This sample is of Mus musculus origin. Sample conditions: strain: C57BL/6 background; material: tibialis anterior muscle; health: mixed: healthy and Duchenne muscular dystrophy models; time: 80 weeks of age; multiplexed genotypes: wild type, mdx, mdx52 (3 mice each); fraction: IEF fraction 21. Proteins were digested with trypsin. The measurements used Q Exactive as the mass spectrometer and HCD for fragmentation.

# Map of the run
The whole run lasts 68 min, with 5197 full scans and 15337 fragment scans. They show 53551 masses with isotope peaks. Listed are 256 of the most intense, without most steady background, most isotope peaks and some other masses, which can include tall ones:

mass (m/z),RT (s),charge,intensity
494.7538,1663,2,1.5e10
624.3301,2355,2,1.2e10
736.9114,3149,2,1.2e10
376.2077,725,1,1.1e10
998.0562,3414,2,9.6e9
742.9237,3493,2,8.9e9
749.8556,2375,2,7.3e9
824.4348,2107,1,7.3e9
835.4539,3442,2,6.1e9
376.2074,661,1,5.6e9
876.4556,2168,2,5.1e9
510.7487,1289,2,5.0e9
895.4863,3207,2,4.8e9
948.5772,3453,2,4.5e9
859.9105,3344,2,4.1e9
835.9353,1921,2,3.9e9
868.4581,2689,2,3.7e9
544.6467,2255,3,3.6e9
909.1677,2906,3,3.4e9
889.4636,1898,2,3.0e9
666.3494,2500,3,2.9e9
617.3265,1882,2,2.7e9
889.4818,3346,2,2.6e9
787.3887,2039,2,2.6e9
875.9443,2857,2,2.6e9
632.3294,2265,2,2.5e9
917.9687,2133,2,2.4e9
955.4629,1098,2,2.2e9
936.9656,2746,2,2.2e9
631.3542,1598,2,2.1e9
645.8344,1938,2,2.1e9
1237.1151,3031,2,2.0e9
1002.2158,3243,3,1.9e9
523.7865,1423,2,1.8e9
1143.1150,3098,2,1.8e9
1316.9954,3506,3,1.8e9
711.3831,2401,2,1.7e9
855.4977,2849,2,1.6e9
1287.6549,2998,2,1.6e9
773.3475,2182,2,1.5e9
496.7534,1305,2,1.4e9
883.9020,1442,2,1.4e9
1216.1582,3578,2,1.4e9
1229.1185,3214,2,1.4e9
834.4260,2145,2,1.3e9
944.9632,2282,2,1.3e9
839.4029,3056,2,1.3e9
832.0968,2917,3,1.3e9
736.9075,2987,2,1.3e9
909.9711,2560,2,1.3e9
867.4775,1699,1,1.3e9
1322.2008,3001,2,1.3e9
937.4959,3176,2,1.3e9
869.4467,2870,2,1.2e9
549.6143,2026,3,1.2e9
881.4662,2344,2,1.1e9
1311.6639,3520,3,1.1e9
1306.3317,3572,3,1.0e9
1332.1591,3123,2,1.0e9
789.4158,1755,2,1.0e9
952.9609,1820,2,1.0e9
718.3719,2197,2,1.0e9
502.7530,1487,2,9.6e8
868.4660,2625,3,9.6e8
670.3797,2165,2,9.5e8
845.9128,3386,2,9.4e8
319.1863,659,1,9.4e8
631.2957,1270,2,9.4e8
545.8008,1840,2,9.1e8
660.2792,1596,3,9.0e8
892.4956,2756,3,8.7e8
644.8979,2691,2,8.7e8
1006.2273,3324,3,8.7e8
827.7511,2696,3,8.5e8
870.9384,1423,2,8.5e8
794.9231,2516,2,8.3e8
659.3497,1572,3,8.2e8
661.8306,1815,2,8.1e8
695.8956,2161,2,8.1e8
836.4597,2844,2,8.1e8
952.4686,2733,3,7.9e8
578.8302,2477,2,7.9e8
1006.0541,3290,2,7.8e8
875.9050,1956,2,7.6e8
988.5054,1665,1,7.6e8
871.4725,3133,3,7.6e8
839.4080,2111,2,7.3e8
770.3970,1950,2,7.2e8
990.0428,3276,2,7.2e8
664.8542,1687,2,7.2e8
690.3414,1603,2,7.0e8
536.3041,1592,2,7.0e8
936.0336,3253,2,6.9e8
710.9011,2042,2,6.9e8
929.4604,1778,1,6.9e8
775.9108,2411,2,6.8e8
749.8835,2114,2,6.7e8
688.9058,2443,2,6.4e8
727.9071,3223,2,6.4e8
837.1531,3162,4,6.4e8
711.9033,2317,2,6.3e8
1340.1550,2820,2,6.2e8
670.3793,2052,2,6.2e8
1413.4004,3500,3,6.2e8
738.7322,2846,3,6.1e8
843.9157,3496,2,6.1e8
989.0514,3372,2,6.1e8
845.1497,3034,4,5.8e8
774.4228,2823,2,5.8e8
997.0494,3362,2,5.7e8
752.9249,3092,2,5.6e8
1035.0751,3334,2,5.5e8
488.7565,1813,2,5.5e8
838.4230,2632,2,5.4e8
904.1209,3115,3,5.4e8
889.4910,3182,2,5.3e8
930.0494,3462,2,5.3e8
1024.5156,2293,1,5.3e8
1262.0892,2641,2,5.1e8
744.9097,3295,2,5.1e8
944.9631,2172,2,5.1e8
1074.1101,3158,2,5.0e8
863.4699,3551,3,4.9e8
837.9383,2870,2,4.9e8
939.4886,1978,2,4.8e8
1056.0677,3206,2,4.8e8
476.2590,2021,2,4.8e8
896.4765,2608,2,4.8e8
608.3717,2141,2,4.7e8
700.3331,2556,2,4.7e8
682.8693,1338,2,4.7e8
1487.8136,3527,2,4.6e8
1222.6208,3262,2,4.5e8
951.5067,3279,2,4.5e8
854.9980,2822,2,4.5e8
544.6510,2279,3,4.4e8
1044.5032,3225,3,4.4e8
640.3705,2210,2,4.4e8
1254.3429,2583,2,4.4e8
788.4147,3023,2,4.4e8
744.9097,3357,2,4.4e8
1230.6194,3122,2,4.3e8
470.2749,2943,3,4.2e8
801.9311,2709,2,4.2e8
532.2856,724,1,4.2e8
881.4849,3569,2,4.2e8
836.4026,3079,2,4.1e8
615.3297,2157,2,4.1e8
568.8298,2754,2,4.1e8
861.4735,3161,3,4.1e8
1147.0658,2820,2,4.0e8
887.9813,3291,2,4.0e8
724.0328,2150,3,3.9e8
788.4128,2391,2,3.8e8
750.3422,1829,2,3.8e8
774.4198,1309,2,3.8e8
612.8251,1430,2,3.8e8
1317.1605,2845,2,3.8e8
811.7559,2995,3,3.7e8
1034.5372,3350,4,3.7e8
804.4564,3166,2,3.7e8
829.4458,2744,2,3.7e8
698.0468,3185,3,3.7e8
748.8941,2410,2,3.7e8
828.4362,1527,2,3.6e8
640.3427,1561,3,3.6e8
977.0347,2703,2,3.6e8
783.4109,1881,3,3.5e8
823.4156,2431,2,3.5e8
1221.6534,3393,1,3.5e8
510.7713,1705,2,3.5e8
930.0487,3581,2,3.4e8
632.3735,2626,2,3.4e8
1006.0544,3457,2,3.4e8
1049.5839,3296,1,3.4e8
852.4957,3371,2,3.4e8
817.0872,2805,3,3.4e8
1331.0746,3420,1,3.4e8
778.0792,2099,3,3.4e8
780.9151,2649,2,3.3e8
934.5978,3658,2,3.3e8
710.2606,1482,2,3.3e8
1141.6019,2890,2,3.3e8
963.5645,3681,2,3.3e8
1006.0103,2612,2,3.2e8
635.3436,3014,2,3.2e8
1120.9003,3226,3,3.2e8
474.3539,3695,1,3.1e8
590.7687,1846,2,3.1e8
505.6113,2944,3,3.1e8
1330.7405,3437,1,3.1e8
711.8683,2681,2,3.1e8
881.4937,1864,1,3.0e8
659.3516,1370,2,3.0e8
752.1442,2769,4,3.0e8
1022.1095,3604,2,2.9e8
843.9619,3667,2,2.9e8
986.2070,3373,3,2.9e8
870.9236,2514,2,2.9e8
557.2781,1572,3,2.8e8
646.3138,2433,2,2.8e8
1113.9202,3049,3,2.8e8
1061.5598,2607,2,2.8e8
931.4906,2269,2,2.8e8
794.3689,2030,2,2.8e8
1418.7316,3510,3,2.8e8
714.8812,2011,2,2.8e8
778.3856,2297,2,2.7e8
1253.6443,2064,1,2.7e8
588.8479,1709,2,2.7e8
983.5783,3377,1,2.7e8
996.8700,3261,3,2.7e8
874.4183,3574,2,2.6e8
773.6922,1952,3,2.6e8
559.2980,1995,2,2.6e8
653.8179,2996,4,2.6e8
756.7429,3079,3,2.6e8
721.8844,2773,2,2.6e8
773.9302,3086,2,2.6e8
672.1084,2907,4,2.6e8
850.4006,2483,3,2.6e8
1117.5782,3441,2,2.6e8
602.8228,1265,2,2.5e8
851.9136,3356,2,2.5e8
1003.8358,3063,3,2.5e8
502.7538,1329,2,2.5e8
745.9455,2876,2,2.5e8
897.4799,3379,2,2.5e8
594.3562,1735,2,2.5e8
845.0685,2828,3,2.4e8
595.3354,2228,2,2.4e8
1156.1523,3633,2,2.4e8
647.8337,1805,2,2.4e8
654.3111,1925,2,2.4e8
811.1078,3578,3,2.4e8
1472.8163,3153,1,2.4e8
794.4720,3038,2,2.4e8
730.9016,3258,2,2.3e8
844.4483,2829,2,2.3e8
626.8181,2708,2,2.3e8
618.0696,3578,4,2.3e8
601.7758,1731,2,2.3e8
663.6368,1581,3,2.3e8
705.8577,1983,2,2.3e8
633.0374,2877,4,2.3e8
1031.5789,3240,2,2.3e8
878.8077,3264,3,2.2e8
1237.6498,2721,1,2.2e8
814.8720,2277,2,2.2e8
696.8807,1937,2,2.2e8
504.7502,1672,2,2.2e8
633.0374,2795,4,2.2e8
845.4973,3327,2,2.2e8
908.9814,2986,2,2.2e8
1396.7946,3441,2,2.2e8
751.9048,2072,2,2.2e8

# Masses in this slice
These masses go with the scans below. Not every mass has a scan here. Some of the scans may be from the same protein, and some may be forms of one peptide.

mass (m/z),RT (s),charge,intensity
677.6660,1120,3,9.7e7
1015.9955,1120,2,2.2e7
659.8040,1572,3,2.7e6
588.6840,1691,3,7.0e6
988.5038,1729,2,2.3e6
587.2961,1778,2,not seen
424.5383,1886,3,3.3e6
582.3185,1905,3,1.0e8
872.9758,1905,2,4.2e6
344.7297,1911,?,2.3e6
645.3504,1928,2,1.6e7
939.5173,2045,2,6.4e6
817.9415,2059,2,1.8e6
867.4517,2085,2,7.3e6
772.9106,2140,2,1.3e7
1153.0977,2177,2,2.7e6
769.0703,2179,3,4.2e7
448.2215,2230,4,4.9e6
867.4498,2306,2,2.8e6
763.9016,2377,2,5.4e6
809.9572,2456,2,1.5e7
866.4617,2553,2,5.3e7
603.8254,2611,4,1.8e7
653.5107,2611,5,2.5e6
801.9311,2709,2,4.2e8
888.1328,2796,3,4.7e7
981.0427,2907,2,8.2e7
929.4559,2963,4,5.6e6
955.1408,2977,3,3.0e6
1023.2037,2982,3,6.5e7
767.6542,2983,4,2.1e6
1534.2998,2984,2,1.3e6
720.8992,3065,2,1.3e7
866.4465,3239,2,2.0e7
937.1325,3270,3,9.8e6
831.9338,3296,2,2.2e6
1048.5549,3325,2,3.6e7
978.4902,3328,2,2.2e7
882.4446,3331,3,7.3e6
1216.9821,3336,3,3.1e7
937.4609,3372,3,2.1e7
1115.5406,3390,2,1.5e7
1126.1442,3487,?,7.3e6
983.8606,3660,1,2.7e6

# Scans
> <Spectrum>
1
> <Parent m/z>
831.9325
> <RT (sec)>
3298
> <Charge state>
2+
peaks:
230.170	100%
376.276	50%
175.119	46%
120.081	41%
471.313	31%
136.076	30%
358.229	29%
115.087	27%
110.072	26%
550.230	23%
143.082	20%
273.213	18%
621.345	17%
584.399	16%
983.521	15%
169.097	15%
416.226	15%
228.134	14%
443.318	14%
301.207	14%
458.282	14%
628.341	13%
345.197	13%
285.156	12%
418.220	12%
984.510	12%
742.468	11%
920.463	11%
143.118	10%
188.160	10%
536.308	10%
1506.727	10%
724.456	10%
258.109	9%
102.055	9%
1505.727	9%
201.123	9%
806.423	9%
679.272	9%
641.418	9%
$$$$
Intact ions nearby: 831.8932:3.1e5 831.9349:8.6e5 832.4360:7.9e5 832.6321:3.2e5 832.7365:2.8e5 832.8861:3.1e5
Fragment assignments: 102.055 [imm E], 230.170 [cleaved tag], 273.213 [a1], 301.207 [b1], 358.229 [b2], 443.318 [a3], 471.313 [b3], 550.230 [y4], 584.399 [b4], 641.418 [b5], 679.272 [y5], 724.456 [b6-H2O], 742.468 [b6]
Best hit: [TMT6plex]-AGLLGTLEEMRDE (prob. 99%)

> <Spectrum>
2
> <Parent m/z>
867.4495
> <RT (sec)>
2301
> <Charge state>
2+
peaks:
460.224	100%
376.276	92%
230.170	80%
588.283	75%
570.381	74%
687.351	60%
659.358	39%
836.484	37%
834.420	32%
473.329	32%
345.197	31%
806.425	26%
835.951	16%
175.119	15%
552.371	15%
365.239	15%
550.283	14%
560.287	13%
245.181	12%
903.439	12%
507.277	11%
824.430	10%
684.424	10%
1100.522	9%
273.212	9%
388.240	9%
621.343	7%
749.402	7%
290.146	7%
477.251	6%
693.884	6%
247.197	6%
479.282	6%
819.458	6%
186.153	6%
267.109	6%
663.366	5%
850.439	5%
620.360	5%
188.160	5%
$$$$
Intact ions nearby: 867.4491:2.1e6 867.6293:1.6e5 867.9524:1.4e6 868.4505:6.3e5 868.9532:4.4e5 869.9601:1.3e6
Fragment assignments: 230.170 [cleaved tag], 345.197 [b1], 376.276 [y1], 460.224 [b2], 473.329 [y2], 552.371 [y3-H2O], 560.287 [a3], 570.381 [y3], 588.283 [b3], 659.358 [a4], 684.424 [y4], 687.351 [b4], 806.425 [a5], 834.420 [b5], 836.484 [y6-CH4SO], 903.439 [b6], 1100.522 [b8-CH4SO]
Best hit: [TMT6plex]-DDQVFS[Dehydrated]M[Oxidation]NPPK[TMT6plex] (prob. 90%)

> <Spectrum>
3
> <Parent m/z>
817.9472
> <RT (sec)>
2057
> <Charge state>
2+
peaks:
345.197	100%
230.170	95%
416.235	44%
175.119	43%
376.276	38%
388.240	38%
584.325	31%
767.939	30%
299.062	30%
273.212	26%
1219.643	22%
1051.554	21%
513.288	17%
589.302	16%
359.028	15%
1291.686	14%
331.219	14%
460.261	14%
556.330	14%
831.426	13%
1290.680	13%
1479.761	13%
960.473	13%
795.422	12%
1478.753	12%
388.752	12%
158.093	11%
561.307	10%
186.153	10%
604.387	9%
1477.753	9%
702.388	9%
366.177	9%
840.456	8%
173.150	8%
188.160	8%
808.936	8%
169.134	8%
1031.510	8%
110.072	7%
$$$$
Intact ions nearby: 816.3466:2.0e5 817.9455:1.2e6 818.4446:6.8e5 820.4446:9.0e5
Fragment assignments: 230.170 [cleaved tag], 331.219 [b1], 376.276 [y1], 460.261 [b2], 561.307 [a3], 589.302 [b3], 604.387 [y2], 702.388 [b4], 808.936 [precursor-H2O++], 831.426 [b5], 960.473 [b6], 1031.510 [b7]
Best hit: [TMT6plex]-TEELEEAK[Succinyl]K[TMT6plex] (prob. 90%)

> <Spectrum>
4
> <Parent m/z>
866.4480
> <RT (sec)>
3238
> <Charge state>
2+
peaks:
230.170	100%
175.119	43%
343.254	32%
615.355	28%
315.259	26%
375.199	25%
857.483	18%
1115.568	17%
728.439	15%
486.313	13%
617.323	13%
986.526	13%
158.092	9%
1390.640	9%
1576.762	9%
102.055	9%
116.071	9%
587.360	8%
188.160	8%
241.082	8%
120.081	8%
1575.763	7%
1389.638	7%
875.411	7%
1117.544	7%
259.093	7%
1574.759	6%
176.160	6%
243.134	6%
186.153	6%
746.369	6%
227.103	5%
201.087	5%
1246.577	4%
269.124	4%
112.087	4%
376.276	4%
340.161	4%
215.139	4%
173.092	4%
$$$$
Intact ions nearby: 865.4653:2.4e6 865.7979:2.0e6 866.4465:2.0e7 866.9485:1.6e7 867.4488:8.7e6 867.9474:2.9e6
Fragment assignments: 102.055 [imm E], 112.087 [imm R-NH3], 158.092 [y1-NH3], 173.092 [int EA-CO], 175.119 [y1], 201.087 [int EA], 215.139 [int EL-CO], 230.170 [cleaved tag], 241.082 [int EE-H2O], 243.134 [int EL], 259.093 [int EE], 315.259 [a1], 343.254 [b1], 375.199 [y3], 486.313 [b2], 587.360 [a3], 615.355 [b3], 617.323 [y5], 728.439 [b4], 746.369 [y6], 857.483 [b5], 875.411 [y7], 986.526 [b6], 1115.568 [b7], 1117.544 [y9], 1246.577 [y10], 1389.638 [y11], 1390.640 [y11 M+1]
Best hit: [TMT6plex]-IE[Methyl]ELEEEIEAER (prob. 45%); or [TMT6plex]-IE[Methyl]ELEEELEAER (prob. 45%)
The I/L forms fit the peaks equally well.

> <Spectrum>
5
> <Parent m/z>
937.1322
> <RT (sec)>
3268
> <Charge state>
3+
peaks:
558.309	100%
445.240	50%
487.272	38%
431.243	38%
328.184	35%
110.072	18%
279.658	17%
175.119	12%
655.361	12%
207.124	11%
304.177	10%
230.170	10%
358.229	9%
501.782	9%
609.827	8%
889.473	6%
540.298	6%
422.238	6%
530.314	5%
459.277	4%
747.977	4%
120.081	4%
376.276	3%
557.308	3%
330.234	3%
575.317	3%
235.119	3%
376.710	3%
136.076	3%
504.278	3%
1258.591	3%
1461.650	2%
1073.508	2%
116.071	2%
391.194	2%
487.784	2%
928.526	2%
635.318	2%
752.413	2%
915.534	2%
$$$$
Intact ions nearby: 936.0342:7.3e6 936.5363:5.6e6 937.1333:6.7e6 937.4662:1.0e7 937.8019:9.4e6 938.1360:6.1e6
Fragment assignments: 110.072 [imm H], 120.081 [imm F], 136.076 [imm Y], 175.119 [y1], 207.124 [int PH-CO], 230.170 [cleaved tag], 235.119 [int PH], 330.234 [a1], 358.229 [b1], 391.194 [y3], 445.240 [b6++], 459.277 [a2], 487.272 [b2], 501.782 [b7++], 504.278 [y4], 530.314 [a3], 540.298 [b3-H2O], 558.309 [b3], 575.317 [b8++], 609.827 [b9-H2O++], 635.318 [y5], 655.361 [b4], 752.413 [b5], 889.473 [b6], 1073.508 [y8], 1258.591 [y10]
Best hit: [TMT6plex]-QEAPPHIFSISDNAYQFMLTDR (prob. 99%)

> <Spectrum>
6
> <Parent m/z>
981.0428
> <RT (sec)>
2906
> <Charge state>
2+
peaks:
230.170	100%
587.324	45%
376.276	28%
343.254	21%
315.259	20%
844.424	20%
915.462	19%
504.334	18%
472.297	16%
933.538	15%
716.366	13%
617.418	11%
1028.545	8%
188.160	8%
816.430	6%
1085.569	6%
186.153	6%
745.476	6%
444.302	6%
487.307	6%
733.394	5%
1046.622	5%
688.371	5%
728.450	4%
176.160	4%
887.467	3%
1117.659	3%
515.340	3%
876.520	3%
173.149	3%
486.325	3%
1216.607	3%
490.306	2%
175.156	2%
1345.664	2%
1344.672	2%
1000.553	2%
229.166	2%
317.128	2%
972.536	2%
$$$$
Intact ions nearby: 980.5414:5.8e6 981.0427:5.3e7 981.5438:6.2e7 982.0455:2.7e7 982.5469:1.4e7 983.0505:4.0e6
Fragment assignments: 230.170 [cleaved tag], 315.259 [a1], 317.128 [int GMQ], 343.254 [b1], 376.276 [y1], 444.302 [a2], 472.297 [b2], 486.325 [y2-H2O], 487.307 [y2-NH3], 504.334 [y2], 587.324 [b3], 617.418 [y3], 688.371 [a4], 716.366 [b4], 728.450 [y4-NH3], 745.476 [y4], 816.430 [a5], 844.424 [b5], 876.520 [y5], 887.467 [a6], 915.462 [b6], 933.538 [y6], 972.536 [precursor-NH3++], 1000.553 [a7], 1028.545 [b7], 1046.622 [y7], 1085.569 [b8], 1117.659 [y8], 1216.607 [b9], 1344.672 [b10], 1345.664 [b10 M+1]
Best hit: [TMT6plex]-IEDEQALGMQLQK[TMT6plex] (prob. 99%)

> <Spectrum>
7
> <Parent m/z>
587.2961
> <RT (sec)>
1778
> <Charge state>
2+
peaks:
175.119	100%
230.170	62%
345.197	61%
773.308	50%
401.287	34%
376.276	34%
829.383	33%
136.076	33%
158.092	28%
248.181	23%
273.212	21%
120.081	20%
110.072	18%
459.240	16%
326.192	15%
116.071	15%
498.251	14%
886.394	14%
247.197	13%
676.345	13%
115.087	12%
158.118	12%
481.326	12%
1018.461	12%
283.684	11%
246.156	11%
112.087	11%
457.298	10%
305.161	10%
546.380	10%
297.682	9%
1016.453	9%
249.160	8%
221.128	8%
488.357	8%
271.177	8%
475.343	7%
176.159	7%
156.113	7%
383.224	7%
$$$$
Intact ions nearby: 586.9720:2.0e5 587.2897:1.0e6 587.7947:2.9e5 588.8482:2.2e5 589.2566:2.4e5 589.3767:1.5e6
Fragment assignments: 110.072 [imm H], 112.087 [imm R-NH3], 158.092 [y1-NH3], 175.119 [y1], 230.170 [cleaved tag], 271.177 [y2-NH3], 383.224 [b1], 401.287 [y3], 498.251 [b2], 676.345 [y5], 773.308 [b4], 886.394 [b5]
Best hit: [TMT6plex]-H[Oxidation]DC[Carbamidomethyl]DLLR (prob. 90%)

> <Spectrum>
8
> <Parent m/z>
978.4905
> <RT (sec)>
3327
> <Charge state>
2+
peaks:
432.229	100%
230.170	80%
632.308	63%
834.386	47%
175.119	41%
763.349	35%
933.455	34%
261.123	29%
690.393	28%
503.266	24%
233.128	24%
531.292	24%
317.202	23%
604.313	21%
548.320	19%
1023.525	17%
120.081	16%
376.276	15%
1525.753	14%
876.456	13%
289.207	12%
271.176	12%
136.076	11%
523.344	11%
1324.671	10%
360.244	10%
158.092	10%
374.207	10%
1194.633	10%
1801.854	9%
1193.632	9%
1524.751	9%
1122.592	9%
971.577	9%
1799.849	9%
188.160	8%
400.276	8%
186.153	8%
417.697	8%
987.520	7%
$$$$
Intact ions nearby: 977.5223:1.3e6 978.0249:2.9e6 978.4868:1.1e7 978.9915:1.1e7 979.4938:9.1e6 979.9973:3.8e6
Fragment assignments: 120.081 [imm F], 136.076 [imm Y], 158.092 [y1-NH3], 175.119 [y1], 230.170 [cleaved tag], 233.128 [int PY-CO], 261.123 [int PY], 271.176 [y2-NH3], 289.207 [a1], 317.202 [b1], 374.207 [int PYL], 432.229 [b2], 503.266 [b3], 531.292 [y4-NH3], 548.320 [y4], 604.313 [a4], 632.308 [b4], 690.393 [y6], 763.349 [b5], 834.386 [b6], 876.456 [y8], 933.455 [b7], 1023.525 [y9], 1122.592 [y10], 1193.632 [y11], 1194.633 [y11 M+1], 1324.671 [y12], 1524.751 [y14], 1525.753 [y14 M+1]
Best hit: [TMT6plex]-SDAEMAVFGEAAPYLR (prob. 99%)

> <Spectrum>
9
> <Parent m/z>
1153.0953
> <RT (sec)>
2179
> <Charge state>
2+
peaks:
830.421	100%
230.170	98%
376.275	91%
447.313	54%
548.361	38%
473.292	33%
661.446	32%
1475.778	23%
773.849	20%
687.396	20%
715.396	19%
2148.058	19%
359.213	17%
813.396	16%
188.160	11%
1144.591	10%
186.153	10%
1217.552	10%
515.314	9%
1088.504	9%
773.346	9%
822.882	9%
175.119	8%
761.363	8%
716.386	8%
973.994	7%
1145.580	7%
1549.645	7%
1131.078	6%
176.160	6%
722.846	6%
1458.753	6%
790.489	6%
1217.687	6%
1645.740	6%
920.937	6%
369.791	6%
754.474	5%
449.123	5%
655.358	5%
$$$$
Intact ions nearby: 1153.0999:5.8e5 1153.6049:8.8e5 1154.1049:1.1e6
Fragment assignments: 230.170 [cleaved tag], 359.213 [b1], 376.275 [y1], 447.313 [y2], 515.314 [b2], 548.361 [y3], 661.446 [y4], 687.396 [a4], 715.396 [b4], 722.846 [b10++], 790.489 [y5], 813.396 [b5-NH3], 822.882 [b12++], 830.421 [b5], 920.937 [b14-H2O++], 973.994 [y15++], 1088.504 [b7], 1144.591 [precursor-NH3++], 1217.552 [b8], 1217.687 [y9], 1458.753 [y11-NH3], 1475.778 [y11]
Best hit: [TMT6plex]-ERAEDEEEINAELTAK[TMT6plex] (prob. 99%)

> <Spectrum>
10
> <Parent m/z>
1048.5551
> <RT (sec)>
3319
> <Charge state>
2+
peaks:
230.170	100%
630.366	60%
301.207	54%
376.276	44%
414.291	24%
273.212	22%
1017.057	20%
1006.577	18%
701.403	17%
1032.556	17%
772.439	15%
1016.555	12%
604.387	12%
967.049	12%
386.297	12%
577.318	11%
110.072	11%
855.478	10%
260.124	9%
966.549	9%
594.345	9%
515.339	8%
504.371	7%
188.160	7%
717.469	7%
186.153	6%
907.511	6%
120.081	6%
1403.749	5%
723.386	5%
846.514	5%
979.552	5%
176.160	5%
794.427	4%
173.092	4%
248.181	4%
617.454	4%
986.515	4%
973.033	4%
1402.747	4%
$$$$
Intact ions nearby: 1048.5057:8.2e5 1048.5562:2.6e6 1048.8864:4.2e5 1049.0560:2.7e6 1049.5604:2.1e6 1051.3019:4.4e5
Fragment assignments: 230.170 [cleaved tag], 273.212 [a1], 301.207 [b1], 376.276 [y1], 386.297 [a2], 414.291 [b2], 515.339 [b3], 604.387 [y2], 630.366 [b4], 701.403 [b5], 717.469 [y3], 772.439 [b6], 846.514 [y4], 986.515 [b8-CH4SO], 1016.555 [precursor-CH4SO++], 1017.057 [precursor-CH4SO++ M+1], 1402.747 [y10-CH4SO], 1403.749 [y10-CH4SO M+1]
Best hit: [TMT6plex]-AITDAAMM[Oxidation]AEELK[Succinyl]K[TMT6plex] (prob. 45%); or [TMT6plex]-AITDAAM[Oxidation]MAEELK[Succinyl]K[TMT6plex] (prob. 45%)
The doubt is over which residue is modified.

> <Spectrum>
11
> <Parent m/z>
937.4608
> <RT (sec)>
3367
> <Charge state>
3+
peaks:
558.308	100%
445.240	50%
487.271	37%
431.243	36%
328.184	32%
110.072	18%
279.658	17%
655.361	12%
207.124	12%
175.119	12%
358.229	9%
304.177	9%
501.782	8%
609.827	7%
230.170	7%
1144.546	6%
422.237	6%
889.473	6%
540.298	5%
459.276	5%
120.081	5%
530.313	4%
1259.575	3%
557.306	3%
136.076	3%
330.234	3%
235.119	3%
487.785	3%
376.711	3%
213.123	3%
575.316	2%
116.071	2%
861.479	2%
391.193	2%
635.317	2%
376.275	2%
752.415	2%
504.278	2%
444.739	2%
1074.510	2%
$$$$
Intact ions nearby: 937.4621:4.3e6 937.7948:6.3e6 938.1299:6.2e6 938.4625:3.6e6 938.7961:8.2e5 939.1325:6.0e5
Compared with scan 5, this peptide measures about 0.99 Da heavier. Shared peaks include that scan's b6, b6++, b7++, b8++, y1, y3, y4 and y5. Shifted by that mass: scan 5's y10 to 1259.575.
Fragment assignments: 110.072 [imm H], 120.081 [imm F], 136.076 [imm Y], 175.119 [y1], 207.124 [int PH-CO], 230.170 [cleaved tag], 235.119 [int PH], 330.234 [a1], 358.229 [b1], 391.193 [y3], 445.240 [b6++], 459.276 [a2], 487.271 [b2], 501.782 [b7++], 504.278 [y4], 530.313 [a3], 540.298 [b3-H2O], 558.308 [b3], 575.316 [b8++], 609.827 [b9-H2O++], 635.317 [y5], 655.361 [b4], 752.415 [b5], 861.479 [a6], 889.473 [b6], 1144.546 [y9], 1259.575 [y10]
Best hit: [TMT6plex]-QEAPPHIFSISDN[Deamidated]AYQFMLTDR (prob. 95%)

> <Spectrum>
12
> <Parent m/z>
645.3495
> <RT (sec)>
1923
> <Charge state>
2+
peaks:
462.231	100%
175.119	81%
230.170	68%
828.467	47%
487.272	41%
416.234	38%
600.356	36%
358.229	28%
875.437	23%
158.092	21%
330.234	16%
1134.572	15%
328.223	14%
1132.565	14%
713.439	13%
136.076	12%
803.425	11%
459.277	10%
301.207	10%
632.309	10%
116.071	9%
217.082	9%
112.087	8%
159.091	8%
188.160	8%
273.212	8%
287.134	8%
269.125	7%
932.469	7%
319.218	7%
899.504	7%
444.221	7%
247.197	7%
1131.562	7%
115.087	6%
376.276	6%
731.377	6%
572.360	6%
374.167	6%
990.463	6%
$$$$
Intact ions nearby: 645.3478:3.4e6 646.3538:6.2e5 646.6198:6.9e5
Fragment assignments: 112.087 [imm R-NH3], 158.092 [y1-NH3], 175.119 [y1], 217.082 [int SE], 230.170 [cleaved tag], 287.134 [y2-NH3], 330.234 [a1], 358.229 [b1], 374.167 [y3-NH3], 444.221 [y4-H2O], 459.277 [a2], 462.231 [y4], 487.272 [b2], 572.360 [a3], 600.356 [b3], 713.439 [b4], 803.425 [y7], 828.467 [b5], 899.504 [b6], 932.469 [y8]
Best hit: [TMT6plex]-QELLDASER (prob. 99%)

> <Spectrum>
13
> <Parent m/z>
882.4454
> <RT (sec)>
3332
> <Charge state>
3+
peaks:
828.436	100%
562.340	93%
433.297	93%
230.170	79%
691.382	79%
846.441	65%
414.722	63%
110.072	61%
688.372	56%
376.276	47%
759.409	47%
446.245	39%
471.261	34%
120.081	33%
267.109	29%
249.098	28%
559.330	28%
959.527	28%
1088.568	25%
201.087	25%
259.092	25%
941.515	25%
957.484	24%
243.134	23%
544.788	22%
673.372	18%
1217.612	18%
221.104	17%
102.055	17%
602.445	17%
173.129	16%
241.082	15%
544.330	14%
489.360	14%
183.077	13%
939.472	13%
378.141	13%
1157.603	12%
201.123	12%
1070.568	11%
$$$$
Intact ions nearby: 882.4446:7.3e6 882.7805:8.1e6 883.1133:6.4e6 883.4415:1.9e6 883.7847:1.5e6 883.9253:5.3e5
Fragment assignments: 102.055 [imm E], 110.072 [imm H], 173.129 [int SL-CO], 201.087 [int Q[Deamidated]A], 201.123 [int SL], 230.170 [cleaved tag], 241.082 [int EE-H2O], 243.134 [int EL], 249.098 [int EH-H2O], 259.092 [int EE], 267.109 [int EH], 376.276 [y1], 414.722 [y5++], 433.297 [y2], 446.245 [b2], 544.330 [y3-H2O], 559.330 [b3], 562.340 [y3], 673.372 [y4-H2O], 688.372 [b4], 691.382 [y4], 759.409 [b5], 828.436 [y5], 846.441 [b6], 939.472 [y6-H2O], 941.515 [b7-H2O], 957.484 [y6], 959.527 [b7], 1070.568 [y7], 1088.568 [b8], 1157.603 [y8], 1217.612 [b9]
Best hit: [TMT6plex]-SELQ[Deamidated]ASLEEAEASLEHEEGK[TMT6plex] (prob. 99%)

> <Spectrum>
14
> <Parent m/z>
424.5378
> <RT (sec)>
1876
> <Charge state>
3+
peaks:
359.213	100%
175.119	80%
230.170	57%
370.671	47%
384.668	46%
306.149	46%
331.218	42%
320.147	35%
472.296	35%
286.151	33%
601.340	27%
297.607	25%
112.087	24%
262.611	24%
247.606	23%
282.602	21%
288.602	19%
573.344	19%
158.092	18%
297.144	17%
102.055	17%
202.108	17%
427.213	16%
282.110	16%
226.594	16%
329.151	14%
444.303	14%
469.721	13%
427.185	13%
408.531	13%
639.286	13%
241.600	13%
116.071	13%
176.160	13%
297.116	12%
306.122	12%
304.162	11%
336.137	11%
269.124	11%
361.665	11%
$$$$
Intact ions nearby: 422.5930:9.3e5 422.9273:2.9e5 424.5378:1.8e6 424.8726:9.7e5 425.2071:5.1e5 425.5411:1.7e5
Fragment assignments: 102.055 [imm E], 112.087 [imm R-NH3], 158.092 [y1-NH3], 175.119 [y1], 230.170 [cleaved tag], 286.151 [y2-H2O], 304.162 [y2], 331.218 [a1], 359.213 [b1], 444.303 [a2], 472.296 [b2], 639.286 [b3]
Best hit: [TMT6plex]-ELEEISER, carrying a calcium ion in place of two protons (+37.947 Da) at an undetermined site (prob. 45%); or [TMT6plex]-ELEELSER with a calcium ion in place of two protons (+37.947 Da) (unlocalised) (prob. 45%)
The I/L forms fit the peaks equally well.

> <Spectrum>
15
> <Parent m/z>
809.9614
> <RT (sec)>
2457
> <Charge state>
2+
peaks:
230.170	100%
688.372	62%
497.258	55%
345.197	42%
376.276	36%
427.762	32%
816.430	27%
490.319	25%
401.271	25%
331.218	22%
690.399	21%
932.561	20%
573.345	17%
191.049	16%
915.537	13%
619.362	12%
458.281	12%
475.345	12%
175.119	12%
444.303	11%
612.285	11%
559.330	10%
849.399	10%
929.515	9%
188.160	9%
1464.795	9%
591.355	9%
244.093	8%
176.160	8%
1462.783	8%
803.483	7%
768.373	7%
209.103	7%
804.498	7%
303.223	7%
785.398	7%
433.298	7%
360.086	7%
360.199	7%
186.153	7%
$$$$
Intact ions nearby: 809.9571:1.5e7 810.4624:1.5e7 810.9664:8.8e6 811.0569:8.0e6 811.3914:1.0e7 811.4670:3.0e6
Fragment assignments: 230.170 [cleaved tag], 244.093 [int EGG], 345.197 [b1], 376.276 [y1], 433.298 [y2], 458.281 [b2], 490.319 [y3], 559.330 [b3], 619.362 [y4], 688.372 [b4], 690.399 [y5], 803.483 [y6], 816.430 [b5], 929.515 [b6]
Best hit: [TMT6plex]-DLTEQIAEGGK[TMT6plex] (prob. 90%)

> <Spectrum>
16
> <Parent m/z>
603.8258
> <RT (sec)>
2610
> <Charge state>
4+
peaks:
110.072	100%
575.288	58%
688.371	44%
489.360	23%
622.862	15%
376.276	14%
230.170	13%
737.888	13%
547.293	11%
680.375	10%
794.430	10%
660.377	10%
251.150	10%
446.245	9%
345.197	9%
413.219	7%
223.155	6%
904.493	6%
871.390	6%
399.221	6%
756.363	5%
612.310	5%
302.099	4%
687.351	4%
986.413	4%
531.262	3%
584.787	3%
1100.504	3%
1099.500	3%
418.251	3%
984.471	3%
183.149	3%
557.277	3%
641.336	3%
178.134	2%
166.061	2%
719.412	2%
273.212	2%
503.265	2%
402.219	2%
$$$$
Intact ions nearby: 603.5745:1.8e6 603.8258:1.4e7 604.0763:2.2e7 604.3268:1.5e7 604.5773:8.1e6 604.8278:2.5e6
Fragment assignments: 110.072 [imm H], 223.155 [int LH-CO], 230.170 [cleaved tag], 251.150 [int LH], 302.099 [int DDA], 345.197 [b1], 376.276 [y1], 413.219 [b5++], 418.251 [a2], 446.245 [b2], 489.360 [y2], 547.293 [a3], 557.277 [b3-H2O], 575.288 [b3], 584.787 [b8++], 622.862 [y9++], 660.377 [a4], 680.375 [y10++], 688.371 [b4], 719.412 [y4], 737.888 [y11++], 794.430 [y12++], 904.493 [y6]
Best hit: [TMT6plex]-DTQ[Deamidated]LHLDDALRGQDDLK[TMT6plex] (prob. 99%)

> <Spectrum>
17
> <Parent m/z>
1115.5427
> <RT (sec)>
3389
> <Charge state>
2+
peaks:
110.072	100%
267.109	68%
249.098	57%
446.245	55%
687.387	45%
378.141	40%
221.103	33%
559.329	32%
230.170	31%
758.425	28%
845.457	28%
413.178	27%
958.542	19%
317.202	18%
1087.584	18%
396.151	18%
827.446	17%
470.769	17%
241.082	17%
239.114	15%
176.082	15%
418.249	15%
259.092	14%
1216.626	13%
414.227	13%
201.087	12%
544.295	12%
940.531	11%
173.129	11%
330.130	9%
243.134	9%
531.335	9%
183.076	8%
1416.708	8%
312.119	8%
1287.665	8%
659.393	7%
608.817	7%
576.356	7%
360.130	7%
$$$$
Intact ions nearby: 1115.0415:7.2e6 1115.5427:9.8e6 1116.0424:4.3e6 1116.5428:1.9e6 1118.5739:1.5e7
Fragment assignments: 110.072 [imm H], 183.076 [int EA-H2O], 201.087 [int EA], 230.170 [cleaved tag], 239.114 [int EH-CO], 243.134 [int EL], 249.098 [int EH-H2O], 259.092 [y2-H2O], 267.109 [int EH], 312.119 [int EEA-H2O], 317.202 [b1], 330.130 [int EEA], 396.151 [y3-H2O], 418.249 [a2], 446.245 [b2], 531.335 [a3], 559.329 [b3], 659.393 [a4], 687.387 [b4], 758.425 [b5], 827.446 [b6-H2O], 845.457 [b6], 940.531 [b7-H2O], 958.542 [b7], 1087.584 [b8], 1216.626 [b9], 1287.665 [b10], 1416.708 [b11]
Best hit: [TMT6plex]-SELQASLEEAEASLEHEE (prob. 90%)

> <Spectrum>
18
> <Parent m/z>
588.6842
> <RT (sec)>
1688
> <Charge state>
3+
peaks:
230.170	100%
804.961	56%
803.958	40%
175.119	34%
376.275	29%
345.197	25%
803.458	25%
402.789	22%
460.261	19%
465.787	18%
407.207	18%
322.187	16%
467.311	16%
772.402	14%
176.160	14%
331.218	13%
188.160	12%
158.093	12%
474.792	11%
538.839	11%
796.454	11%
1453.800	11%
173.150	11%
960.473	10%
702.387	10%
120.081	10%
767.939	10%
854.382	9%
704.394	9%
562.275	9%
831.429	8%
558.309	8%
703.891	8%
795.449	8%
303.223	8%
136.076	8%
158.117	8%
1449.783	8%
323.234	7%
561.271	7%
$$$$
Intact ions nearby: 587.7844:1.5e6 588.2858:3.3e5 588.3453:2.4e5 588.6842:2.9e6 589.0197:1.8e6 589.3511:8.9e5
Compared with scan 3, this peptide measures about 129.15 Da heavier. Shared peaks include that scan's b1, b2, b4, b5, b6 and y1.
Fragment assignments: 230.170 [cleaved tag], 303.223 [a1], 331.218 [b1], 376.275 [y1], 402.789 [y3++], 460.261 [b2], 467.311 [y4++], 702.387 [b4], 831.429 [b5], 960.473 [b6]
Best hit: [TMT6plex]-TEELEEAK[TMT6plex]K[TMT6plex] (prob. 99%)

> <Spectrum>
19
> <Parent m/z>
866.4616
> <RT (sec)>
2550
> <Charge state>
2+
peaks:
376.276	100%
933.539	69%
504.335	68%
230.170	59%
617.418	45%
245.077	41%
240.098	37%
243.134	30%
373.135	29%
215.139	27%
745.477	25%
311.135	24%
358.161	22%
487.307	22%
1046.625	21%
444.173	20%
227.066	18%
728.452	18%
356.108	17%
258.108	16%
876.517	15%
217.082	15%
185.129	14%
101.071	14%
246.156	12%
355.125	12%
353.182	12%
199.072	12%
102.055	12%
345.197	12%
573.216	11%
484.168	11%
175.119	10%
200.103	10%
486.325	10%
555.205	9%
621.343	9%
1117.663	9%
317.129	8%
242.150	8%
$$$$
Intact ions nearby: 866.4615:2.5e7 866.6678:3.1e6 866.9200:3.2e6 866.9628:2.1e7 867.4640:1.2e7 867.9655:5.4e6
Relative to scan 6, the neutral mass is about 229.16 Da lighter. Recurring here: that scan's y1, y2, y3, y4, y5, y6, y7 and y8. Moved by the same mass: that scan's b2 to 243.134, b3 to 358.161.
Fragment assignments: 101.071 [imm Q], 102.055 [imm E], 185.129 [int AL], 200.103 [int QA], 215.139 [a2], 217.082 [int ED-CO], 227.066 [int ED-H2O], 230.170 [cleaved tag], 240.098 [int EQ-H2O], 242.150 [int QL], 243.134 [b2], 245.077 [int ED], 258.108 [int EQ], 317.129 [int GMQ], 355.125 [int DEQ-H2O], 358.161 [b3], 373.135 [int DEQ], 376.276 [y1], 444.173 [int DEQA], 486.325 [y2-H2O], 487.307 [y2-NH3], 504.335 [y2], 617.418 [y3], 728.452 [y4-NH3], 745.477 [y4], 876.517 [y5], 933.539 [y6], 1046.625 [y7], 1117.663 [y8]
Best hit: IEDEQALGMQLQK[TMT6plex] (prob. 99%)

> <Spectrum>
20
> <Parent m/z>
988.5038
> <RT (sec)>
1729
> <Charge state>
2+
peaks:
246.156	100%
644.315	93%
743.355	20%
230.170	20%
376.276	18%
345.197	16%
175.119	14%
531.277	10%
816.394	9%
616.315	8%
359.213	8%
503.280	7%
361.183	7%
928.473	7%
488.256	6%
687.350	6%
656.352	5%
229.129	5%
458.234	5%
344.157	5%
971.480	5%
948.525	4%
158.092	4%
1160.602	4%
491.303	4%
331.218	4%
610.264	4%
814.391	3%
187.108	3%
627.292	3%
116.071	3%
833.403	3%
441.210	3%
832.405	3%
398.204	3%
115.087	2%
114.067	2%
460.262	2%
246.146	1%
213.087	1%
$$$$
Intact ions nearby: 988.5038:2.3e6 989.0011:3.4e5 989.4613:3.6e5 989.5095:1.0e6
Fragment assignments: 230.170 [cleaved tag], 331.218 [a1], 359.213 [b1], 376.276 [y1], 460.262 [a2], 488.256 [b2], 491.303 [y2], 616.315 [b3], 687.350 [b4], 816.394 [b5], 948.525 [y7], 1160.602 [y9]
Best hit: [TMT6plex]-EEQAEPDGTEVADK[TMT6plex] (prob. 90%)

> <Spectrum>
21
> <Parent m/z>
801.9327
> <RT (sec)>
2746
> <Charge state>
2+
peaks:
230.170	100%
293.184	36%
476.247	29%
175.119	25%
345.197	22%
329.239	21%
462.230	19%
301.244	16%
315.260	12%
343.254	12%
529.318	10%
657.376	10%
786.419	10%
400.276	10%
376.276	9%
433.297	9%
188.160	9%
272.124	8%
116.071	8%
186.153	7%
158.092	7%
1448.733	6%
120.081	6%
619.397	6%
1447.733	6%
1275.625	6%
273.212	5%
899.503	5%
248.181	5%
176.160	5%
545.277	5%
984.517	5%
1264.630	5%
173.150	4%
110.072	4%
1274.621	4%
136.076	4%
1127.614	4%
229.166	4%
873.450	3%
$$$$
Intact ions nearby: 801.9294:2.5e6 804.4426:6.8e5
Fragment assignments: 158.092 [y1-NH3], 175.119 [y1], 230.170 [cleaved tag], 301.244 [a1], 329.239 [b1], 400.276 [b2], 476.247 [y4], 529.318 [b3], 657.376 [b4], 786.419 [b5], 899.503 [b6], 1127.614 [b8], 1274.621 [y11], 1275.625 [y11 M+1]
Best hit: [TMT6plex]-VAEQELLDASE[Methyl]R (prob. 80%); or [TMT6plex]-VAEQELLD[Methyl]ASER (prob. 5%); or other (prob. 15%)
The doubt is over which residue is modified.

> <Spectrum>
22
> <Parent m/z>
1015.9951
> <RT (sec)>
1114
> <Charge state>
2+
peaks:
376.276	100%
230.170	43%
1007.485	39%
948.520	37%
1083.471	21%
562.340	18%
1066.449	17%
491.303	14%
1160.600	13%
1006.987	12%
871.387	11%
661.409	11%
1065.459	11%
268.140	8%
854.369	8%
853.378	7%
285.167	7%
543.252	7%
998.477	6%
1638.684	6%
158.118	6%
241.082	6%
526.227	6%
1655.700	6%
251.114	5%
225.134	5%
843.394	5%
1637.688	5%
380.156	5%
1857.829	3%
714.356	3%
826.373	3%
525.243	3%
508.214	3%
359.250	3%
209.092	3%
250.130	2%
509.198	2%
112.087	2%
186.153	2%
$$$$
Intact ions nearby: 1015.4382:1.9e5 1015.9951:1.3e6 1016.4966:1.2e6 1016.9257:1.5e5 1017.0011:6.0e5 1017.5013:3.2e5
Relative to scan 20, this peptide measures about 54.98 Da heavier. Shared peaks include that scan's y1, y2, y7 and y9. Moved by the same mass: that scan's b5 to 871.387 (b7 here).
Fragment assignments: 112.087 [imm R-NH3], 230.170 [cleaved tag], 268.140 [b2-NH3], 285.167 [b2], 359.250 [y1-NH3], 376.276 [y1], 491.303 [y2], 525.243 [b4-H2O], 526.227 [b4-NH3], 543.252 [b4], 562.340 [y3], 661.409 [y4], 843.394 [a7], 853.378 [b7-H2O], 854.369 [b7-NH3], 871.387 [b7], 948.520 [y7], 1006.987 [precursor-H2O++], 1007.485 [precursor-NH3++], 1065.459 [b9-H2O], 1066.449 [b9-NH3], 1083.471 [b9], 1160.600 [y9], 1638.684 [b15-NH3], 1655.700 [b15]
Best hit: QREEQAEPDGTEVADK[TMT6plex] (prob. 99%)

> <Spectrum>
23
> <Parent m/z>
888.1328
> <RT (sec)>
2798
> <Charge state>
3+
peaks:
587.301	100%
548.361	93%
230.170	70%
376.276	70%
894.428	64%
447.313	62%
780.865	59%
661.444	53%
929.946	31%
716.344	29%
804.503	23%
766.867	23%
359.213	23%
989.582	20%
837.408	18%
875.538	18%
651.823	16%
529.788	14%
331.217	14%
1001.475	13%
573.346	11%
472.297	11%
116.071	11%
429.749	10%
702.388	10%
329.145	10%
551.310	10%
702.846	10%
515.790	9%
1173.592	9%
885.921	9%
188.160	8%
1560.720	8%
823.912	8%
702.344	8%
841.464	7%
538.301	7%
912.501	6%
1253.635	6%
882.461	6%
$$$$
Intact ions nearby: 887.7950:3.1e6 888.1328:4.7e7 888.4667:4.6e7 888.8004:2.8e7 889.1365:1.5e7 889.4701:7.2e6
Compared with scan 9, the neutral mass is about 357.20 Da heavier. Shared peaks include scan 9's b1, y1, y2, y3 and y4. Shifted by that mass, divided by the ion's charge: scan 9's b12++ to 1001.475 (b15++ here).
Fragment assignments: 230.170 [cleaved tag], 329.145 [int NAE[Methyl]], 331.217 [a1], 359.213 [b1], 376.276 [y1], 429.749 [b5++], 447.313 [y2], 472.297 [b2], 529.788 [b7++], 548.361 [y3], 573.346 [b3], 587.301 [b8++], 651.823 [b9++], 661.444 [y4], 702.388 [b4], 716.344 [b10++], 780.865 [b11++], 804.503 [y5], 837.408 [b12++], 841.464 [b5-NH3], 875.538 [y6], 882.461 [precursor-NH3+++], 885.921 [b13-NH3++], 894.428 [b13++], 912.501 [b6-NH3], 929.946 [b14++], 989.582 [y7], 1001.475 [b15++], 1173.592 [b8], 1560.720 [b11]
Best hit: [TMT6plex]-ELTERAEDEEEINAE[Methyl]LTAK[TMT6plex] (prob. 90%)

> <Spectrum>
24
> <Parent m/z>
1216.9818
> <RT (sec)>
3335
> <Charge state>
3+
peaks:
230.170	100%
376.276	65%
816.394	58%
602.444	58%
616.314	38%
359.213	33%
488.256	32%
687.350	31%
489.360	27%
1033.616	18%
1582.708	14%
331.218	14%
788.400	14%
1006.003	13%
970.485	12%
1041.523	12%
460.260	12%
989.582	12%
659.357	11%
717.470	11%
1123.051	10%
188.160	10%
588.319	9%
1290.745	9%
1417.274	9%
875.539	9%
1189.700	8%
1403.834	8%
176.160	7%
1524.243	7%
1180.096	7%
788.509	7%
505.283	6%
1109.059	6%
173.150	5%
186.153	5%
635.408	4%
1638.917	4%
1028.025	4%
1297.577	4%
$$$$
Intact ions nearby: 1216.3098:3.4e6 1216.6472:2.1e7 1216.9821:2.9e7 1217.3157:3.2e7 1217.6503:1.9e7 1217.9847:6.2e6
Fragment assignments: no assignments
Best hit: no reliable match

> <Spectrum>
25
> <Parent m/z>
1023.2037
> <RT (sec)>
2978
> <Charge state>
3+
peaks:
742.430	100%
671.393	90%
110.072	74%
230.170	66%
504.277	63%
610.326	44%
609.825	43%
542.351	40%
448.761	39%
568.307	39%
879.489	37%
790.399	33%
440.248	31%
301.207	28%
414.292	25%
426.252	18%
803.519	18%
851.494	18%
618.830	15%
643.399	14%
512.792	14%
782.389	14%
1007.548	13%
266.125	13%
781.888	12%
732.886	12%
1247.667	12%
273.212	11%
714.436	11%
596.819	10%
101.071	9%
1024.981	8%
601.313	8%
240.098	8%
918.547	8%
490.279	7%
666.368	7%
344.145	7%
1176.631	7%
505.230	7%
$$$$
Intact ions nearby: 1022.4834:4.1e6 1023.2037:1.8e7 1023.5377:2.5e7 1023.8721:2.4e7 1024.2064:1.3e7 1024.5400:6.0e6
Fragment assignments: 101.071 [imm Q], 110.072 [imm H], 230.170 [cleaved tag], 266.125 [int HQ], 273.212 [a1], 301.207 [b1], 344.145 [int LDD], 414.292 [b2], 440.248 [b6++], 504.277 [b7++], 542.351 [b3], 568.307 [b8++], 609.825 [b9-H2O++], 610.326 [b9-H2O++ M+1], 618.830 [b9++], 643.399 [a4], 666.368 [b10-H2O++], 671.393 [b4], 714.436 [a5], 732.886 [b11++], 742.430 [b5], 781.888 [b12-NH3++], 782.389 [b12-NH3++ M+1], 790.399 [b12++], 803.519 [y5], 851.494 [a6], 879.489 [b6], 918.547 [y6], 1007.548 [b7], 1176.631 [y8], 1247.667 [y9]
Best hit: [TMT6plex]-ALQEAHQQTLDDLQAEEDK[TMT6plex]VNTL (prob. 99%)

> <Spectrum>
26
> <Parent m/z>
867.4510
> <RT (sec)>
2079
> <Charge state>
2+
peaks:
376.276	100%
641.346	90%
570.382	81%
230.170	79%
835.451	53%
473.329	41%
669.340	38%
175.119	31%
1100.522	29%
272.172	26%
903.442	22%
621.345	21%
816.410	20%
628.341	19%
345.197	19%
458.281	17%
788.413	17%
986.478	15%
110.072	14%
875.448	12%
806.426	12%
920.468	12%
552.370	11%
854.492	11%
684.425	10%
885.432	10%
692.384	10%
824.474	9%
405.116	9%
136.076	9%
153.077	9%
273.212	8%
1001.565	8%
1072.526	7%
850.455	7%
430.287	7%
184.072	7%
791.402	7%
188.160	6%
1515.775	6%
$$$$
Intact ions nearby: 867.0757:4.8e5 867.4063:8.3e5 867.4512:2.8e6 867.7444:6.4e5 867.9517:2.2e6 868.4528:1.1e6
The same precursor as scan 2, but 4 min earlier. A modification may sit on another residue here, which would move the fragments between the two sites. Shared peaks include scan 2's b1, b6, y1, y2, y3 and y4.
Fragment assignments: 230.170 [cleaved tag], 345.197 [b1], 376.276 [y1], 473.329 [y2], 552.370 [y3-H2O], 570.382 [y3], 641.346 [a4], 669.340 [b4], 684.425 [y4], 788.413 [a5], 816.410 [b5], 835.451 [precursor-CH4SO++], 854.492 [y6-CH4SO], 875.448 [a6], 885.432 [b6-H2O], 903.442 [b6], 986.478 [b7-CH4SO], 1001.565 [y7-CH4SO], 1100.522 [b8-CH4SO]
Best hit: [TMT6plex]-DD[Dehydrated]QVFSM[Oxidation]NPPK[TMT6plex] (prob. 85%); or other (prob. 15%)

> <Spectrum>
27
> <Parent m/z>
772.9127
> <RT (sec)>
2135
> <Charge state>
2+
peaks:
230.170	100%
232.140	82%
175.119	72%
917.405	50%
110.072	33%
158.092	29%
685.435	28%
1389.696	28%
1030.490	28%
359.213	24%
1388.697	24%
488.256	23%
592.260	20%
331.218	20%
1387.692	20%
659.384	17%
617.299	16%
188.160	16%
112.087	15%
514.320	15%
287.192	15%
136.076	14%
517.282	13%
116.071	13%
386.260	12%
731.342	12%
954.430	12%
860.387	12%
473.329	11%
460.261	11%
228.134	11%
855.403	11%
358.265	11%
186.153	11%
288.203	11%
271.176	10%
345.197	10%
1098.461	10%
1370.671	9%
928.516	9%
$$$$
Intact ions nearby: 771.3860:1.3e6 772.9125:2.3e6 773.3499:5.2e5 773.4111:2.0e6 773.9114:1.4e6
Fragment assignments: 112.087 [imm R-NH3], 158.092 [y1-NH3], 175.119 [y1], 228.134 [int VQ], 230.170 [cleaved tag], 271.176 [y2-NH3], 288.203 [y2], 331.218 [a1], 359.213 [b1], 460.261 [a2], 488.256 [b2], 617.299 [b3], 685.435 [y6], 731.342 [b4], 860.387 [b5], 917.405 [b6], 928.516 [y8], 1030.490 [b7]
Best hit: [TMT6plex]-EEENEGIVQLR (prob. 99%)

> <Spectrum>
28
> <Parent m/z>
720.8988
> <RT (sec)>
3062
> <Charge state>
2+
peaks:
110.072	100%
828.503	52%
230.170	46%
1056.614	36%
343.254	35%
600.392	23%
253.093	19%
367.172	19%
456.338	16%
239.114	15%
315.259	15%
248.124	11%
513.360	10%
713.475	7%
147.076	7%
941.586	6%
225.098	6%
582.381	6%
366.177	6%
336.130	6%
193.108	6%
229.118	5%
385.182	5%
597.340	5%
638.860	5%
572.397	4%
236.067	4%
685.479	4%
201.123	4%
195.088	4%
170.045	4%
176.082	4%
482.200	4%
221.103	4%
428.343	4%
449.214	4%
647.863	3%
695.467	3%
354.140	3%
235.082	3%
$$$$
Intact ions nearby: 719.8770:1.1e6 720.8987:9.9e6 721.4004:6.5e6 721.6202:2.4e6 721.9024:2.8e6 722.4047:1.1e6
Fragment assignments: 110.072 [imm H], 147.076 [y1], 201.123 [int SI], 221.103 [int HT-H2O], 225.098 [int DH-CO], 229.118 [int ID], 230.170 [cleaved tag], 239.114 [int HT], 248.124 [y2], 253.093 [int DH], 315.259 [a1], 336.130 [int DHT-H2O], 343.254 [b1], 354.140 [int DHT], 366.177 [int IDH], 367.172 [y3-H2O], 385.182 [y3], 428.343 [a2], 456.338 [b2], 482.200 [y4-H2O], 513.360 [b3], 572.397 [a4], 582.381 [b4-H2O], 597.340 [b9++], 600.392 [b4], 638.860 [b10-H2O++], 647.863 [b10++], 685.479 [a5], 695.467 [b5-H2O], 713.475 [b5], 828.503 [b6], 941.586 [b7], 1056.614 [b8]
Best hit: [TMT6plex]-LLGSIDIDHTQ (prob. 50%); or [TMT6plex]-LLGSLDIDHTQ (prob. 50%)
The I/L forms fit the peaks equally well.

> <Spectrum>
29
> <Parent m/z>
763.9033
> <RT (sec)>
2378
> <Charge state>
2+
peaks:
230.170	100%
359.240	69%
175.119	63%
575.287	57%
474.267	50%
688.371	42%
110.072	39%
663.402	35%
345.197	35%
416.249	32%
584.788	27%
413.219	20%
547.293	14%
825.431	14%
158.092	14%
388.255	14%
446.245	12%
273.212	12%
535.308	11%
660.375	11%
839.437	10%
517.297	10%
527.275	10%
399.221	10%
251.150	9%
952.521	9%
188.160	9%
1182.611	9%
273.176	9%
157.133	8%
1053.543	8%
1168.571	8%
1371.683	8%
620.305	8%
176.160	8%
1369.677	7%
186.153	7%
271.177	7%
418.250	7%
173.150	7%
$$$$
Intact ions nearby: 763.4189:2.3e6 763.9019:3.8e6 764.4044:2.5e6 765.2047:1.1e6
Relative to scan 16, the neutral mass is about 885.48 Da lighter. Recurring here: scan 16's b1, b2, b3, b4, b5++ and b8++.
Fragment assignments: 110.072 [imm H], 158.092 [y1-NH3], 175.119 [y1], 230.170 [cleaved tag], 251.150 [int LH], 271.177 [y2-NH3], 345.197 [b1], 359.240 [y3], 413.219 [b5++], 418.250 [a2], 446.245 [b2], 474.267 [y4], 527.275 [b7++], 547.293 [a3], 575.287 [b3], 584.788 [b8++], 620.305 [b9++], 660.375 [a4], 688.371 [b4], 825.431 [b5], 839.437 [y7], 952.521 [y8], 1053.543 [b7], 1168.571 [b8], 1182.611 [y10]
Best hit: [TMT6plex]-DTQ[Deamidated]LHLDDALR (prob. 99%)

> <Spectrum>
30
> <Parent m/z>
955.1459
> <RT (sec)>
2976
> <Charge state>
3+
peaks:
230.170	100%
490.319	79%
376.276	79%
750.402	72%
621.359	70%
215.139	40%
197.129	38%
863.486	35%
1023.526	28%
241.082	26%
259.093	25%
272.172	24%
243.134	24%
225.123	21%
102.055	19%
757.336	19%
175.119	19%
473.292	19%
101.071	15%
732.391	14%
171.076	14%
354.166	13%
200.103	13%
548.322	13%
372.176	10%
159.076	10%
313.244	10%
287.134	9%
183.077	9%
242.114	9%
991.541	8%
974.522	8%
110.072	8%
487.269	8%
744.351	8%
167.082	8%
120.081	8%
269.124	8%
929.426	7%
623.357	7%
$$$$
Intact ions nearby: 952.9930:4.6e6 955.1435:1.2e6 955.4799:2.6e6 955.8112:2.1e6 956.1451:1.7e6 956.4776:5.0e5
Fragment assignments: 101.071 [imm Q], 102.055 [a1], 159.076 [int SA], 200.103 [int AQ], 215.139 [a2], 225.123 [b2-H2O], 230.170 [cleaved tag], 241.082 [int EE-H2O], 243.134 [b2], 259.093 [int EE], 269.124 [int SAQ-H2O], 287.134 [int SAQ], 354.166 [b3-H2O], 372.176 [b3], 376.276 [y1], 473.292 [y2-NH3], 487.269 [y6-H2O++], 490.319 [y2], 621.359 [y3], 732.391 [y4-H2O], 750.402 [y4], 863.486 [y5], 974.522 [y6-NH3], 991.541 [y6]
Best hit: ELEEISERLEEAGGATSAQIEMNK[TMT6plex] (prob. 90%)

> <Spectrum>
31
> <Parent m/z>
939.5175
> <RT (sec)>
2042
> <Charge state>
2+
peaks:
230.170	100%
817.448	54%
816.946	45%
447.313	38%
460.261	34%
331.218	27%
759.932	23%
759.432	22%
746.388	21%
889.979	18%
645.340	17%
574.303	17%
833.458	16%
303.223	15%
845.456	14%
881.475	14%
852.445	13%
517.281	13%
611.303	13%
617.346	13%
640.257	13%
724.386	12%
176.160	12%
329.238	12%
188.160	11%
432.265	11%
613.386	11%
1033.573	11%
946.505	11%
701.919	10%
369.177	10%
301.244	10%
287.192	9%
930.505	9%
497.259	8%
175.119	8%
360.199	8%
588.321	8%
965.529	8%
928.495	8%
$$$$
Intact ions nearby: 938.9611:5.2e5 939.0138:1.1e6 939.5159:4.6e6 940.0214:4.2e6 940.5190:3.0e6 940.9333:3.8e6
Fragment assignments: 230.170 [cleaved tag], 303.223 [a1], 331.218 [b1], 432.265 [a2], 460.261 [b2], 517.281 [b3], 574.303 [b4], 588.321 [int K[TMT6plex]DD], 617.346 [y9++], 645.340 [b5], 701.919 [b10++], 746.388 [b6], 759.432 [b11++], 759.932 [b11++ M+1], 816.946 [b12++], 817.448 [b12++ M+1], 833.458 [y5], 845.456 [b7], 928.495 [b8-H2O], 930.505 [precursor-H2O++], 946.505 [b8], 1033.573 [y7]
Best hit: [TMT6plex]-TEGGATVTVK[TMT6plex]DDQV (prob. 99%)

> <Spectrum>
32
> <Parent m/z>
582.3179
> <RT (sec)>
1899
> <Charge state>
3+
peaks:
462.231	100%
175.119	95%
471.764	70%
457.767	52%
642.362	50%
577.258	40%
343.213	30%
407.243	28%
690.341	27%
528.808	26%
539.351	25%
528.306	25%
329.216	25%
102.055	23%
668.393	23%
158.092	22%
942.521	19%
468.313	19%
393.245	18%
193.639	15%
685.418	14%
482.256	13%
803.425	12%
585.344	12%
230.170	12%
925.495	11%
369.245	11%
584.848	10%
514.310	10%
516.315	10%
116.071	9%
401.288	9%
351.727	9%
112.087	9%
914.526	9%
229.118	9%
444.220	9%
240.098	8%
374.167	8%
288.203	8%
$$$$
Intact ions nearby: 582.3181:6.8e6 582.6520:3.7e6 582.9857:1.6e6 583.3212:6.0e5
Against scan 12, the neutral mass is about 455.25 Da heavier. Recurring here: scan 12's y1, y4 and y7. Moved by the same mass: that scan's b2 to 942.521 (b6 here).
Fragment assignments: 102.055 [imm E], 112.087 [imm R-NH3], 158.092 [y1-NH3], 175.119 [y1], 193.639 [b1++], 229.118 [int LD], 230.170 [cleaved tag], 343.213 [b4++], 374.167 [y3-NH3], 407.243 [b5++], 444.220 [y4-H2O], 462.231 [y4], 468.313 [b2-NH3], 471.764 [b6++], 528.306 [b7++], 528.808 [b7++ M+1], 539.351 [b3-NH3], 577.258 [y5], 584.848 [b8++], 585.344 [b8++ M+1], 642.362 [b9++], 668.393 [b4-NH3], 685.418 [b4], 690.341 [y6], 803.425 [y7], 914.526 [a6], 925.495 [b6-NH3], 942.521 [b6]
Best hit: [TMT6plex]-RVAEQELLDASER (prob. 99%)

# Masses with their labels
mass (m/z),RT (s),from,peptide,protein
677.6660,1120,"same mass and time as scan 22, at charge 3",QREEQAEPDGTEVADK[TMT6plex],Myh4 (or a close relative)
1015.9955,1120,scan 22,QREEQAEPDGTEVADK[TMT6plex],Myh4 (or a close relative)
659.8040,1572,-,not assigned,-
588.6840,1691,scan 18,[TMT6plex]-TEELEEAK[TMT6plex]K[TMT6plex],Myh4 (or a close relative)
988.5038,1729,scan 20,[TMT6plex]-EEQAEPDGTEVADK[TMT6plex],Myh4 (or a close relative)
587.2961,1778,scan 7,[TMT6plex]-H[Oxidation]DC[Carbamidomethyl]DLLR,Myh4 (or a close relative)
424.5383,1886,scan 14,[TMT6plex]-ELEEISER with a calcium ion in place of two protons (+37.947 Da); the site is not settled (I or L uncertain),Myh4 (or a close relative)
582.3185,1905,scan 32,[TMT6plex]-RVAEQELLDASER,Myh4
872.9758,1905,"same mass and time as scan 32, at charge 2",[TMT6plex]-RVAEQELLDASER,Myh4
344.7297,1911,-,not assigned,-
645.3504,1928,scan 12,[TMT6plex]-QELLDASER,Myh4 (or a close relative)
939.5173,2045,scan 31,[TMT6plex]-TEGGATVTVK[TMT6plex]DDQV,Myh4
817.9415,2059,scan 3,[TMT6plex]-TEELEEAK[Succinyl]K[TMT6plex],Myh4 (or a close relative)
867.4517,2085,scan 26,[TMT6plex]-DD[Dehydrated]QVFSM[Oxidation]NPPK[TMT6plex],Myh4
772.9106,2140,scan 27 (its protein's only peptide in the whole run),[TMT6plex]-EEENEGIVQLR,Cul5 (rests on one peptide)
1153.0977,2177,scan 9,[TMT6plex]-ERAEDEEEINAELTAK[TMT6plex],Myh4 (or a close relative)
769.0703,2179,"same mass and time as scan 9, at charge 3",[TMT6plex]-ERAEDEEEINAELTAK[TMT6plex],Myh4 (or a close relative)
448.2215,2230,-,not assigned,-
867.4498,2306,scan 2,[TMT6plex]-DDQVFS[Dehydrated]M[Oxidation]NPPK[TMT6plex],Myh4
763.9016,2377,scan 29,[TMT6plex]-DTQ[Deamidated]LHLDDALR,Myh4 (or a close relative)
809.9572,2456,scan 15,[TMT6plex]-DLTEQIAEGGK[TMT6plex],Myh4 (or a close relative)
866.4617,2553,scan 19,IEDEQALGMQLQK[TMT6plex],Myh4 (or a close relative)
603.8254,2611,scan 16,[TMT6plex]-DTQ[Deamidated]LHLDDALRGQDDLK[TMT6plex],Myh4
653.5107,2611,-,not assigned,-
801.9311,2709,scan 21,[TMT6plex]-VAEQELLDASE[Methyl]R (site uncertain),Myh4
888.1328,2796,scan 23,[TMT6plex]-ELTERAEDEEEINAE[Methyl]LTAK[TMT6plex],Myh4
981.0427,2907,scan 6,[TMT6plex]-IEDEQALGMQLQK[TMT6plex],Myh4 (or a close relative)
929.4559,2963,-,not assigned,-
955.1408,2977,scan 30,ELEEISERLEEAGGATSAQIEMNK[TMT6plex],Myh4 (or a close relative)
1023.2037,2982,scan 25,[TMT6plex]-ALQEAHQQTLDDLQAEEDK[TMT6plex]VNTL,Myh4 (or a close relative)
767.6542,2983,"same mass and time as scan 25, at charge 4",[TMT6plex]-ALQEAHQQTLDDLQAEEDK[TMT6plex]VNTL,Myh4 (or a close relative)
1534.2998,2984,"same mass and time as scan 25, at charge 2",[TMT6plex]-ALQEAHQQTLDDLQAEEDK[TMT6plex]VNTL,Myh4 (or a close relative)
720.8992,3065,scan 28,[TMT6plex]-LLGSIDIDHTQ (I or L uncertain),Myh4 (or a close relative)
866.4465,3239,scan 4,[TMT6plex]-IE[Methyl]ELEEEIEAER (I or L uncertain),Myh4 (or a close relative)
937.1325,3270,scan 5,[TMT6plex]-QEAPPHIFSISDNAYQFMLTDR,Myh4 (or a close relative)
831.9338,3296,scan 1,[TMT6plex]-AGLLGTLEEMRDE,Myh4 (or a close relative)
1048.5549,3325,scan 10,[TMT6plex]-AITDAAMM[Oxidation]AEELK[Succinyl]K[TMT6plex] (site uncertain),Myh4 (or a close relative)
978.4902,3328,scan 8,[TMT6plex]-SDAEMAVFGEAAPYLR,Myh4 (or a close relative)
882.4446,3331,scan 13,[TMT6plex]-SELQ[Deamidated]ASLEEAEASLEHEEGK[TMT6plex],Myh4
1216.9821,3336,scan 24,not assigned,-
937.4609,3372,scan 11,[TMT6plex]-QEAPPHIFSISDN[Deamidated]AYQFMLTDR,Myh4 (or a close relative)
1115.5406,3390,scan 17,[TMT6plex]-SELQASLEEAEASLEHEE,Myh4
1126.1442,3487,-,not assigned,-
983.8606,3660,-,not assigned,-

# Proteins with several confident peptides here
- Scans 1, 2, 3, 4, 5, 6, 7, 8, 9, 10, 11, 12, 13, 14, 15, 16, 17, 18, 19, 20, 21, 22, 23, 25, 26, 28, 29, 30, 31 and 32: 26 peptides of Myosin-4 (Myh4, Q5SX39). These scans cover residues 3-18, 64-84, 149-170, 371-386, 749-759, 771-783, 925-943, 1002-1024, 1098-1110, 1119-1130, 1146-1169, 1342-1348, 1387-1395, 1515-1525, 1542-1561, 1656-1672, 1704-1716 and 1762-1775 of its 1939 residues. 18 of the peptides could also come from a close relative.